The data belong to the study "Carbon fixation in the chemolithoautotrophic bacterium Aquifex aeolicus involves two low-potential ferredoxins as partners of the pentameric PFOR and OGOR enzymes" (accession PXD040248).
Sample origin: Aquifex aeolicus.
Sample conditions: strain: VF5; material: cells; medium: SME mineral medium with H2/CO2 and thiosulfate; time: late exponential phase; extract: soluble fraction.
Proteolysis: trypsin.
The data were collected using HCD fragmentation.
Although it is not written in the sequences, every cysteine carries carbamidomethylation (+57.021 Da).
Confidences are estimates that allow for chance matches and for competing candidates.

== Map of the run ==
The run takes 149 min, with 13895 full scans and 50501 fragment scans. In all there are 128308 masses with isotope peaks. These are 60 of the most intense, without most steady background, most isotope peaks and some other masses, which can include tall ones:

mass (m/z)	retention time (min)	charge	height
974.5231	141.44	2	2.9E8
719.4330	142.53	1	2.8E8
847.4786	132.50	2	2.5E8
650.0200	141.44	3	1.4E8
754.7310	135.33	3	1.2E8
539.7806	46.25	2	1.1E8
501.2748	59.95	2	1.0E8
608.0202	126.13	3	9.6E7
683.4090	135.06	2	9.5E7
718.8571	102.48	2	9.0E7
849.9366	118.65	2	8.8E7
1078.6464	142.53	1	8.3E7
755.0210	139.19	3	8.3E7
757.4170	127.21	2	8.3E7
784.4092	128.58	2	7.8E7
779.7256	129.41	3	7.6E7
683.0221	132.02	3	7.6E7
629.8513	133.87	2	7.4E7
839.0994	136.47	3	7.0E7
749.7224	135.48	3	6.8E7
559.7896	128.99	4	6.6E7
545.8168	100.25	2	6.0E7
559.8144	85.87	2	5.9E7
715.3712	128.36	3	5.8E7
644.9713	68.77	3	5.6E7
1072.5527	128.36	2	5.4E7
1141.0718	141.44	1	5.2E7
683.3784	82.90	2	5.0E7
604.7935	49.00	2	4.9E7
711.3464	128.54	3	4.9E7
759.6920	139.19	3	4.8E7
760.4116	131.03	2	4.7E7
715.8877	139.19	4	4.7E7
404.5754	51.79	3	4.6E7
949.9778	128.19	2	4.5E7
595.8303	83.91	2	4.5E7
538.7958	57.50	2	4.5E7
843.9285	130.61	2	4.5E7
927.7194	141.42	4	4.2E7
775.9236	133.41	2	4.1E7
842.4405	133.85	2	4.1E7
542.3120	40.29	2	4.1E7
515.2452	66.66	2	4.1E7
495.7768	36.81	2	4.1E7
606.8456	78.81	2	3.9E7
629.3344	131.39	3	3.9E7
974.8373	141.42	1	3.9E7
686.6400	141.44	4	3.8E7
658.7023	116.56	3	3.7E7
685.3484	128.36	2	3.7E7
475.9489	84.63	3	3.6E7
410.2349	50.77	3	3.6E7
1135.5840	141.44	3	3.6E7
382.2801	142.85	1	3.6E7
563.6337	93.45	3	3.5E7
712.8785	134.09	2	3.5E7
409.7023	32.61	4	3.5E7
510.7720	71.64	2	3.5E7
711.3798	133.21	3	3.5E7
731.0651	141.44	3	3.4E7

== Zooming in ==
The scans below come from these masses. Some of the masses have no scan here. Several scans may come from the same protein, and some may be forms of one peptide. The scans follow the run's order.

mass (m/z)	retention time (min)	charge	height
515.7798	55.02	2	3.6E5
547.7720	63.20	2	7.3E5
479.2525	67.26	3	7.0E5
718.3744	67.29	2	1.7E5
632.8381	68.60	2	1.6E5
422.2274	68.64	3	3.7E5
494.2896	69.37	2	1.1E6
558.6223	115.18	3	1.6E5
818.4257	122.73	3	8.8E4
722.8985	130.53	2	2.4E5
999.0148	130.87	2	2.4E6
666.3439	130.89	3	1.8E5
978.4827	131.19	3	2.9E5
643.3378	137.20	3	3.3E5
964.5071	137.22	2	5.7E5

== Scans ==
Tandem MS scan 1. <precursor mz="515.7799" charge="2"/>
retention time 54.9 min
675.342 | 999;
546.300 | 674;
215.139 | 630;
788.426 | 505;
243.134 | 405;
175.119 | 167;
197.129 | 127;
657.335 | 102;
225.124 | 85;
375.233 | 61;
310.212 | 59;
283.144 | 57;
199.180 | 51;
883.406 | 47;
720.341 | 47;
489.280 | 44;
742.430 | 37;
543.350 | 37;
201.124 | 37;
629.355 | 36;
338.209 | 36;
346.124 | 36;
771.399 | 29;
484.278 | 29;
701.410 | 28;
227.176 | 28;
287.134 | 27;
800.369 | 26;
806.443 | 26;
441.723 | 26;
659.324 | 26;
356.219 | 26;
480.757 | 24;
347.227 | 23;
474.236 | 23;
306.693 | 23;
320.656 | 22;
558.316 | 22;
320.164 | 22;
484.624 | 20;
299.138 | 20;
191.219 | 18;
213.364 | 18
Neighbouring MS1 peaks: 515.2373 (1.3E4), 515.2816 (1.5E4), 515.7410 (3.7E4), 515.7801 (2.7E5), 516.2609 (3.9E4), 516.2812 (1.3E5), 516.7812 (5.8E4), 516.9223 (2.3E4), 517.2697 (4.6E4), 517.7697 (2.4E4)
Top candidate: ELIEGNSIR [99%]
Source protein: ADP-heptose synthase (rfaE, O66836)
Peak assignments:
- y6, 675.34
- y5, 546.30
- a2, 215.14
- y7, 788.43
- b2, 243.13
- y1, 175.12
- y6-H2O, 657.34
- b2-H2O, 225.12
- y3, 375.23
- internal LI-CO, 199.18
- y4, 489.28
- internal SI, 201.12
- b3-H2O, 338.21
- y7-NH3, 771.40
- internal LI, 227.18
- b3, 356.22

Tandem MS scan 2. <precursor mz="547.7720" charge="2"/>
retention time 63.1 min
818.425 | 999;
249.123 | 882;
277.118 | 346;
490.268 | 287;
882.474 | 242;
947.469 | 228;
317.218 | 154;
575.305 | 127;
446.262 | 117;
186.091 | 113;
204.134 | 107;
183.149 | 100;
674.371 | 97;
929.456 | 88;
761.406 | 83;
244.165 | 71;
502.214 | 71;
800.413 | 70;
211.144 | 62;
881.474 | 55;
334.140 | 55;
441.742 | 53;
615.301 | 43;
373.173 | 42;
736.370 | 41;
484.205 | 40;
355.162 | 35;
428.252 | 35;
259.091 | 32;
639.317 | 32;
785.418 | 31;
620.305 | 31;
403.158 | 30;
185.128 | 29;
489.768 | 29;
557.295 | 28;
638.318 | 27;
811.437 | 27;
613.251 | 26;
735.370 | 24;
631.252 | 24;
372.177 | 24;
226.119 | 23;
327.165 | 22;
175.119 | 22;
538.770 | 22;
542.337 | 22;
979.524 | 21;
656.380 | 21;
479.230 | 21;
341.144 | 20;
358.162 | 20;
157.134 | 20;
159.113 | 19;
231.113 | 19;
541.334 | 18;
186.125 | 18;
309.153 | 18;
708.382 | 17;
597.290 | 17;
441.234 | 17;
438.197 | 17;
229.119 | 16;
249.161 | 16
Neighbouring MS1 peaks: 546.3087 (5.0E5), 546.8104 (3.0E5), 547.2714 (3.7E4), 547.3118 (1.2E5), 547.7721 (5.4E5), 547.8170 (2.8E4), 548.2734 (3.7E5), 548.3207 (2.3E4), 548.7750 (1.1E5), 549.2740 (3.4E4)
Top candidate: FEGSVEELGK [99%]
Source protein: ADP-heptose synthase (rfaE, O66836)
Peak assignments:
- y8, 818.43
- a2, 249.12
- b2, 277.12
- y9, 947.47
- y3, 317.22
- y5, 575.31
- y4, 446.26
- y2, 204.13
- y6, 674.37
- y9-H2O, 929.46
- y7, 761.41
- y8-H2O, 800.41
- b3, 334.14
- internal EGSV, 373.17
- y4-H2O, 428.25
- internal EE, 259.09
- b4-H2O, 403.16
- y5-H2O, 557.30
- internal EEL, 372.18
- p-H2O^2, 538.77
- internal VEE, 358.16
- y2-H2O, 186.13
- internal VE, 229.12

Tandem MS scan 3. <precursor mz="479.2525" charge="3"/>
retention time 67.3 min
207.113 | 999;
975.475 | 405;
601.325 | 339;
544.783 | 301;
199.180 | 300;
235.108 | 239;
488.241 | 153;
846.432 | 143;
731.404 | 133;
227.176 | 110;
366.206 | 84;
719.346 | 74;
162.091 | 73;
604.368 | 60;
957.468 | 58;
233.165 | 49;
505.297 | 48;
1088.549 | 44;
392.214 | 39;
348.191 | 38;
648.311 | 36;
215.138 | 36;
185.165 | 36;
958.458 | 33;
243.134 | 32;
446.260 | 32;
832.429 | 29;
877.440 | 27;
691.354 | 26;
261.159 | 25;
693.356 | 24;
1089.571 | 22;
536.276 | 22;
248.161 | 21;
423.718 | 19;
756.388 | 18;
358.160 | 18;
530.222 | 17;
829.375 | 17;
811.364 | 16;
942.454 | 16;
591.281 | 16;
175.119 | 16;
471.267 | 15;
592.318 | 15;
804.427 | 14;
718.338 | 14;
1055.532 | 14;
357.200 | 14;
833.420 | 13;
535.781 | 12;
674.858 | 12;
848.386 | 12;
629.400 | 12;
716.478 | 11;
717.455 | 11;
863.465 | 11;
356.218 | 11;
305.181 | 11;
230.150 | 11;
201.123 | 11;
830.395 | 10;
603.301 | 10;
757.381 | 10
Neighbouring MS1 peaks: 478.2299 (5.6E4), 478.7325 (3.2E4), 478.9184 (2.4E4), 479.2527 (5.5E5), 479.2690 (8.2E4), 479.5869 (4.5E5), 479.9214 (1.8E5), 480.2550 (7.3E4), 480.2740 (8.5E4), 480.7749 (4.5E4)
Top candidate: SFLIEDERPTTK [99%]
Source protein: ADP-heptose synthase (rfaE, O66836)
Peak assignments:
- a2, 207.11
- y8, 975.48
- y10^2, 601.33
- y9^2, 544.78
- internal LI-CO, 199.18
- b2, 235.11
- y8^2, 488.24
- y7, 846.43
- y6, 731.40
- internal LI, 227.18
- y6^2, 366.21
- y8-H2O, 957.47
- internal FL-CO, 233.17
- y9, 1088.55
- b3, 348.19
- internal IE-CO, 215.14
- internal IE, 243.13
- y4, 446.26
- internal FL, 261.16
- y2, 248.16
- y7^2, 423.72
- internal IED, 358.16
- internal EDER, 530.22
- y10-H2O^2, 592.32
- y6-H2O^2, 357.20
- y9-H2O^2, 535.78
- y11^2, 674.86
- internal LIE, 356.22
- y2-H2O, 230.15
Likely interfering peptide: RYVGDGAIVLSSAK/3 at m/z 479.27, with y3 305.18, y4 392.21, y5 505.30, y6 604.37, b6 648.31, y7 717.46, b7 719.35, b8 832.43

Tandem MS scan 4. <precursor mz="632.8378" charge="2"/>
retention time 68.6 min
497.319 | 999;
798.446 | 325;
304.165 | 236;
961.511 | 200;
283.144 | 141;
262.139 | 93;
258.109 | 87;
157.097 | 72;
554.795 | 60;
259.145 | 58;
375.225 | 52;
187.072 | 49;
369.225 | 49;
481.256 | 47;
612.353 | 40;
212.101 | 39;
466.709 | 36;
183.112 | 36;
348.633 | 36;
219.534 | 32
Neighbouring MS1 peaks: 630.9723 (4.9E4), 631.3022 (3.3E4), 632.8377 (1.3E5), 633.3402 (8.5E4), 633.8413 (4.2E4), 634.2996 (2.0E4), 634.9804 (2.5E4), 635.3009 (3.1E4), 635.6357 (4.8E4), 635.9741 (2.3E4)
Top candidate: GVFYSVDPRPK [99%]
Source protein: ADP-heptose synthase (rfaE, O66836)
Peak assignments:
- y4, 497.32
- y7, 798.45
- b3, 304.17
- y8, 961.51
- b2, 157.10
- y9^2, 554.80
- y8^2, 481.26
- y5, 612.35

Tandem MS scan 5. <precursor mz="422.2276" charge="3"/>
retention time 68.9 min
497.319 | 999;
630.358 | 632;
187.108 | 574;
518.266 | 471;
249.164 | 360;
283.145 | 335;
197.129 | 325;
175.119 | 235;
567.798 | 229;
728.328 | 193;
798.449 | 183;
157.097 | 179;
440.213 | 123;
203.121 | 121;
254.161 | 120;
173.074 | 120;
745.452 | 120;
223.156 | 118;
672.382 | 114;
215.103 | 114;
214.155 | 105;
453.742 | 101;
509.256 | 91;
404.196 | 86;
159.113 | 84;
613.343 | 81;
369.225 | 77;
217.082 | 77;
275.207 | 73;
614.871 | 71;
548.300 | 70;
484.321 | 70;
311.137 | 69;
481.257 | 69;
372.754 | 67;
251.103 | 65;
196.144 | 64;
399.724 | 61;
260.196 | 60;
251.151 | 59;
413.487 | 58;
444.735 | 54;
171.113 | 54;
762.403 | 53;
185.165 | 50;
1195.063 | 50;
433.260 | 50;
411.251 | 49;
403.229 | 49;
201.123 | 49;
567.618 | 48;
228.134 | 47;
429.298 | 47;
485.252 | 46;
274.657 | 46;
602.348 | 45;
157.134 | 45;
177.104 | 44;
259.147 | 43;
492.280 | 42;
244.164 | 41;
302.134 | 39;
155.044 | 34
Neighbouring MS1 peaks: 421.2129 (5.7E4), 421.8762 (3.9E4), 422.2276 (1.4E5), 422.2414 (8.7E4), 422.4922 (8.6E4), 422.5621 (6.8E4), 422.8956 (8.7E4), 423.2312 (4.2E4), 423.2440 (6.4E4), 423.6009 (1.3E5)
Same neutral mass as scan 4, at another charge and at about the same time. Shared peaks include that scan's b2, y4, y7 and y8^2.
Top candidate: GVFYSVDPRPK [99%]
Source protein: ADP-heptose synthase (rfaE, O66836)
Peak assignments:
- y4, 497.32
- y4^2, 249.16
- y7, 798.45
- b2, 157.10
- y8^2, 481.26
- y7^2, 399.72
- y2, 244.16
- internal SVD, 302.13

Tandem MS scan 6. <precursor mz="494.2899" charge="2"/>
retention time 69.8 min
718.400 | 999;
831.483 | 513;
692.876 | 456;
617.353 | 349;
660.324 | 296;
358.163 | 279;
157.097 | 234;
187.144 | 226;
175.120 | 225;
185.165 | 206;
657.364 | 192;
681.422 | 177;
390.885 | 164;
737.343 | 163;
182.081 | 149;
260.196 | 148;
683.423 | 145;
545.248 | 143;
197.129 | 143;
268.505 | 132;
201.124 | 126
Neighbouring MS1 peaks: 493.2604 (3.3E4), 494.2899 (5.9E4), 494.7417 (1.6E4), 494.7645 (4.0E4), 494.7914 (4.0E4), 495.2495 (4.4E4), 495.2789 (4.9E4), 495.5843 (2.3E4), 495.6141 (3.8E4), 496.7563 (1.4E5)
Top candidate: GVITEEVIK [99%]
Source protein: ADP-heptose synthase (rfaE, O66836)
Peak assignments:
- y6, 718.40
- y7, 831.48
- y5, 617.35
- internal EEV, 358.16
- b2, 157.10
- y2, 260.20

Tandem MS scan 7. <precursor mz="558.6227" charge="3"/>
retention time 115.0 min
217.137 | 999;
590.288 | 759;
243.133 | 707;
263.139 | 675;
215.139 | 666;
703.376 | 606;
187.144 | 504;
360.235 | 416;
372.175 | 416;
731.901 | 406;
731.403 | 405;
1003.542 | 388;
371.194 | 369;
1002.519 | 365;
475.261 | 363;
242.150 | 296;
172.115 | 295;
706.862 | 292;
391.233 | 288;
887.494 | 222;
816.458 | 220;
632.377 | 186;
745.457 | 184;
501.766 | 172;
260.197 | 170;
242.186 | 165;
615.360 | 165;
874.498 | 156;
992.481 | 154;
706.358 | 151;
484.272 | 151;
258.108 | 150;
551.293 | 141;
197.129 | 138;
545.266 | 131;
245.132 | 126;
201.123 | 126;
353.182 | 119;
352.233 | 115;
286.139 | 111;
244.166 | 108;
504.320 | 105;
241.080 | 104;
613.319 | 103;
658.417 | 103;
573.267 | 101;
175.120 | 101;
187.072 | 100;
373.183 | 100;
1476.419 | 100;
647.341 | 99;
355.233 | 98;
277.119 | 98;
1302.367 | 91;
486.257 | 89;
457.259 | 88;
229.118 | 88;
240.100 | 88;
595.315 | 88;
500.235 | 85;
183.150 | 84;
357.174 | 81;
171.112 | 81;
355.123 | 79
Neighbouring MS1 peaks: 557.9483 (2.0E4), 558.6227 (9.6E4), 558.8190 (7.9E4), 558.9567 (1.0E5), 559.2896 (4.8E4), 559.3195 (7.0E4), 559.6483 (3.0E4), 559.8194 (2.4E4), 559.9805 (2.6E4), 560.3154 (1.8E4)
Top candidate: no confident match

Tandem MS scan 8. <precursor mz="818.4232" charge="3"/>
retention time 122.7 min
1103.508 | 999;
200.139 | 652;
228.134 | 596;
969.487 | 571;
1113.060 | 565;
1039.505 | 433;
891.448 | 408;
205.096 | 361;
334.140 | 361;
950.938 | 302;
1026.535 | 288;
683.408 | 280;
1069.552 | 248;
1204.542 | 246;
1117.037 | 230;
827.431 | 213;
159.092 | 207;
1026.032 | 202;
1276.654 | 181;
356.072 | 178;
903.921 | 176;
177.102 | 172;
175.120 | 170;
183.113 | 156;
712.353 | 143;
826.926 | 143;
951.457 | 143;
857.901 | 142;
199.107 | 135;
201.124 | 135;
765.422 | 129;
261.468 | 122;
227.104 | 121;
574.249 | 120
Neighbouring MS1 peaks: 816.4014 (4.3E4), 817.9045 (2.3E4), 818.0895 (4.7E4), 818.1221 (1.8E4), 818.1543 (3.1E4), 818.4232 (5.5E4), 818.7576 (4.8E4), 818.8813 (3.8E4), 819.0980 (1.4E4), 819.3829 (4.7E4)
Top candidate: NLSSLGVETYLCGVVGKDEAGKR as its M+1 isotope [90%]
Source protein: ADP-heptose synthase (rfaE, O66836)
Peak assignments:
- a2, 200.14
- b2, 228.13
- y18^2, 969.49
- y21^2, 1113.06
- y16^2, 891.45
- y19^2 iso1, 1026.54
- y20^2, 1069.55
- y15^2 iso1, 827.43
- y19^2, 1026.03
- y1, 175.12
- y15^2, 826.93

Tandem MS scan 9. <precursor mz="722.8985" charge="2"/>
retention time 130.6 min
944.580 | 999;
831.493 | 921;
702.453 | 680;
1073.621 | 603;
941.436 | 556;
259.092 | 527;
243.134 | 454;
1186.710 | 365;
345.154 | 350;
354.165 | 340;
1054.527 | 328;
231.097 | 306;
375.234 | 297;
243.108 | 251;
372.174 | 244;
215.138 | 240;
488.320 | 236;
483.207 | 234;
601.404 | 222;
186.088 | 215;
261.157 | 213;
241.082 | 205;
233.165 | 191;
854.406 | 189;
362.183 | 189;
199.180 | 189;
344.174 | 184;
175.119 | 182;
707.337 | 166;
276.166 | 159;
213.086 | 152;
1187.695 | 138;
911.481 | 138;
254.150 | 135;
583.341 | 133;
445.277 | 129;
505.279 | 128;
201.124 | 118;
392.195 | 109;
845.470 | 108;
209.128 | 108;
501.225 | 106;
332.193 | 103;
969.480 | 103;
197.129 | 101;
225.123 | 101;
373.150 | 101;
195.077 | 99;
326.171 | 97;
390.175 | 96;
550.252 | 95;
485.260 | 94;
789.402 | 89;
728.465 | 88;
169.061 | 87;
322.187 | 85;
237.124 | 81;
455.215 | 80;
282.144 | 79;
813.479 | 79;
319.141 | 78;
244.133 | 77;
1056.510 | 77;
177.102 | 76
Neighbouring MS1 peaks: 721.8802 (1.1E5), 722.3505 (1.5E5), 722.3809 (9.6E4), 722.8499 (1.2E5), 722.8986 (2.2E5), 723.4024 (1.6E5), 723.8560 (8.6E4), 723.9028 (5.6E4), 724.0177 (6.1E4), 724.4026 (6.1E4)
Top candidate: EELELETLIVTR [99%]
Source protein: ADP-heptose synthase (rfaE, O66836)
Peak assignments:
- y8, 944.58
- y7, 831.49
- y6, 702.45
- y9, 1073.62
- b2, 259.09
- internal EL, 243.13
- y10, 1186.71
- b3-H2O, 354.17
- a2, 231.10
- y3, 375.23
- b3, 372.17
- internal TL, 215.14
- y4, 488.32
- b4-H2O, 483.21
- y5, 601.40
- b2-H2O, 241.08
- y1, 175.12
- y2, 276.17
- internal VT, 201.12
- b4, 501.23
- internal TL-H2O, 197.13
- internal EL-H2O, 225.12
- internal ELEL, 485.26
- y7-H2O, 813.48

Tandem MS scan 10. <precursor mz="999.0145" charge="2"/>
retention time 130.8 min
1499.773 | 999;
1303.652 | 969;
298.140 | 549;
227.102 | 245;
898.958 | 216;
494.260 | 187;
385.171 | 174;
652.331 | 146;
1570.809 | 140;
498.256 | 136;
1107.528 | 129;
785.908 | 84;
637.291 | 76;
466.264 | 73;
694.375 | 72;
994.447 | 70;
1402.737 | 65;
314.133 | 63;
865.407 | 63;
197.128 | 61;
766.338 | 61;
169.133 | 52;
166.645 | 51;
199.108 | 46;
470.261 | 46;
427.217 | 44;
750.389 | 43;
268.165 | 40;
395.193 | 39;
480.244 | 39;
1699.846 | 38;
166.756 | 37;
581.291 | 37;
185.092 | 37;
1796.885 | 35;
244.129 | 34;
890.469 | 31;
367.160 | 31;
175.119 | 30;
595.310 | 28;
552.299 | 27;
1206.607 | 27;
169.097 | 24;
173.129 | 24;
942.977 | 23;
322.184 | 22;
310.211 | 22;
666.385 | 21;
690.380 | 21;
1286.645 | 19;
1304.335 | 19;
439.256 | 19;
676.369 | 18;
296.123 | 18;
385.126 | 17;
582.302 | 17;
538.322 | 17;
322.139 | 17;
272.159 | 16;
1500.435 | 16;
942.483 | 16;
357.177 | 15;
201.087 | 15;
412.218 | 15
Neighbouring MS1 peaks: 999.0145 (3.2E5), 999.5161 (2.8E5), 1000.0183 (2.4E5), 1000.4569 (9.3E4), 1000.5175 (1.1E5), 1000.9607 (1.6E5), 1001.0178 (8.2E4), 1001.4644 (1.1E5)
Top candidate: ISPEAPVPVLEVEGEEFR [99%]
Source protein: ADP-heptose synthase (rfaE, O66836)
Peak assignments:
- y13, 1499.77
- y11, 1303.65
- internal PEA, 298.14
- internal PE, 227.10
- y16^2, 898.96
- internal PEAPV, 494.26
- internal SPEA, 385.17
- y11^2, 652.33
- y14, 1570.81
- b5, 498.26
- y9, 1107.53
- y14^2, 785.91
- y5, 637.29
- b7, 694.38
- y8, 994.45
- y12, 1402.74
- internal SPE, 314.13
- y7, 865.41
- internal PV, 197.13
- y6, 766.34
- internal PV-CO, 169.13
- internal PE-CO, 199.11
- a5, 470.26
- b4, 427.22
- y13^2, 750.39
- internal APV, 268.17
- internal PEAP, 395.19
- b5-H2O, 480.24
- y15, 1699.85
- internal SP, 185.09
- y16, 1796.89
- y1, 175.12
- b6, 595.31
- y10, 1206.61
- internal AP, 169.10
- a2, 173.13
- y17^2 iso1, 942.98
- y2, 322.18
- internal PVL, 310.21
- a7, 666.39
- y11-NH3, 1286.65
- internal PVLE, 439.26
- b7-H2O, 676.37
- internal SPE-H2O, 296.12
- internal PVLEV, 538.32
- y17^2, 942.48
- internal EA, 201.09

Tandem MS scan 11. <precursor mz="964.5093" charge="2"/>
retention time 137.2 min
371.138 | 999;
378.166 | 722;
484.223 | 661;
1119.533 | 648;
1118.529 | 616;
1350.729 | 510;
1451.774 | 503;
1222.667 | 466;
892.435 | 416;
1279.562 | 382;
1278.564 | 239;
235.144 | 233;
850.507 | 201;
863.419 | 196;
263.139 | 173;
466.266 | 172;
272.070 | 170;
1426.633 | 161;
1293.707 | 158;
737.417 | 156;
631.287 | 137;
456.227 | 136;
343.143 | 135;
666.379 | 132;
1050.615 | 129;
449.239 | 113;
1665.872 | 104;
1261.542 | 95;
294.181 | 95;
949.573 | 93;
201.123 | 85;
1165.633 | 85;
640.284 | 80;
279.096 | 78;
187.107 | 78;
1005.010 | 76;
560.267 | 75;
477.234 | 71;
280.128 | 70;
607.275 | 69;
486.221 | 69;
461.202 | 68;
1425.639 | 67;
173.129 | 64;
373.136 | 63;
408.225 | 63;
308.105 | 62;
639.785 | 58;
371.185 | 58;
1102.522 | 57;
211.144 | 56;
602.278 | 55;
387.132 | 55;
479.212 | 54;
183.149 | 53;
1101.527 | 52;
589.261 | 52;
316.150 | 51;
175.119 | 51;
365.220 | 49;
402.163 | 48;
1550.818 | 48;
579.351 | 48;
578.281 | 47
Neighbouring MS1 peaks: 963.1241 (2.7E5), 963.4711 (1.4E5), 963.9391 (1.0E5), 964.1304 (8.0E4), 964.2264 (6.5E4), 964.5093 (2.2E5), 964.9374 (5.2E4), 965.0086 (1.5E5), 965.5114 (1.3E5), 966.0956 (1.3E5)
Top candidate: VYDVTGAGDTVIASITAFK [90%]
Source protein: ADP-heptose synthase (rfaE, O66836)
Peak assignments:
- b3, 378.17
- y14, 1350.73
- y15, 1451.77
- y12, 1222.67
- a2, 235.14
- y8, 850.51
- b2, 263.14
- y4, 466.27
- y13, 1293.71
- y7, 737.42
- y6, 666.38
- y10, 1050.62
- y4-NH3, 449.24
- y17, 1665.87
- y2, 294.18
- y9, 949.57
- y11, 1165.63
- b5-H2O, 560.27
- b4, 477.23
- internal YDVT, 479.21
- internal DVT, 316.15
- y3, 365.22
- y5, 579.35
- b5, 578.28

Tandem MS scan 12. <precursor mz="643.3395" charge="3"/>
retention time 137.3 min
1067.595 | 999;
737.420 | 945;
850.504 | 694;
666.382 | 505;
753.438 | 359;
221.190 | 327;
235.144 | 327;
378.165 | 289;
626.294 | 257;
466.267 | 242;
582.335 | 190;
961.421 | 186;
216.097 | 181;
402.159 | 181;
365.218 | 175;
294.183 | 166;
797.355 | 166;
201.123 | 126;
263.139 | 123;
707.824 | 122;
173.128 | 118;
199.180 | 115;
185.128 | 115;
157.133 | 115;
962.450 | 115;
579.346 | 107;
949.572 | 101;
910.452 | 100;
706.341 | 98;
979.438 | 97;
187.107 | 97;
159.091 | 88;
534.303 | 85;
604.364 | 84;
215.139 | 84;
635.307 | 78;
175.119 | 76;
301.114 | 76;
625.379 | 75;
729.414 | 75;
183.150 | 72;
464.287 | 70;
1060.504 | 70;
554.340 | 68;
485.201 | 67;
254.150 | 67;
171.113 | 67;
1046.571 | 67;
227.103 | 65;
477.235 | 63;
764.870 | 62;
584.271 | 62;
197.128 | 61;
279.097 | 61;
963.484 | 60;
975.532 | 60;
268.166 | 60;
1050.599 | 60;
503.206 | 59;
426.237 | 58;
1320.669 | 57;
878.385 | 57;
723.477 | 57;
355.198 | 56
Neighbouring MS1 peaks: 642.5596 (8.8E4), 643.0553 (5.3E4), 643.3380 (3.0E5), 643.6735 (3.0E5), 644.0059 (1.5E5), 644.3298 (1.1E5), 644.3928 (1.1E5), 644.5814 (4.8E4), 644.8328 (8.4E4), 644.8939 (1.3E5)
The same neutral mass as scan 11, in a different charge state and at about the same time. Recurring here: that scan's y2, y3, y4, y5, y6, y7, y8 and y9.
Top candidate: VYDVTGAGDTVIASITAFK [99%]
Source protein: ADP-heptose synthase (rfaE, O66836)
Peak assignments:
- y7, 737.42
- y8, 850.50
- y6, 666.38
- a2, 235.14
- b3, 378.17
- y4, 466.27
- b10-H2O, 961.42
- y3, 365.22
- y2, 294.18
- internal VT, 201.12
- b2, 263.14
- internal VT-CO, 173.13
- internal IA, 185.13
- internal IA-CO, 157.13
- y5, 579.35
- y9, 949.57
- b7, 706.34
- b10, 979.44
- internal IT, 215.14
- b6, 635.31
- internal GAGD, 301.11
- b11-H2O, 1060.50
- b4, 477.24
- internal IT-H2O, 197.13
- internal YD, 279.10
- b9, 878.39

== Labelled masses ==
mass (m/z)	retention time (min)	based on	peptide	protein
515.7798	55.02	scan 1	ELIEGNSIR	rfaE
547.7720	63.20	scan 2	FEGSVEELGK	rfaE
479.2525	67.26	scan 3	SFLIEDERPTTK	rfaE
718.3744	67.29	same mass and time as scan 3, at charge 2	SFLIEDERPTTK	rfaE
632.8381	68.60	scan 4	GVFYSVDPRPK	rfaE
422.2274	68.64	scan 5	GVFYSVDPRPK	rfaE
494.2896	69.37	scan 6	GVITEEVIK	rfaE
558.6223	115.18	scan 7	no label	-
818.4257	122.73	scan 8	NLSSLGVETYLCGVVGKDEAGKR as its M+1 isotope	rfaE
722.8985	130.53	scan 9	EELELETLIVTR	rfaE
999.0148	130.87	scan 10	ISPEAPVPVLEVEGEEFR	rfaE
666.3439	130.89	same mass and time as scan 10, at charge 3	ISPEAPVPVLEVEGEEFR	rfaE
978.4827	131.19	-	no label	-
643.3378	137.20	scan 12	VYDVTGAGDTVIASITAFK	rfaE
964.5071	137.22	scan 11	VYDVTGAGDTVIASITAFK	rfaE

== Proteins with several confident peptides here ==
- Scans 1, 2, 3, 4, 5, 6, 8, 9, 10, 11 and 12: 9 peptides of ADP-heptose synthase (rfaE, O66836). These scans cover residues 38-55, 65-87, 90-110, 160-168, 174-184, 208-217, 221-232 and 255-273 of its 315 residues.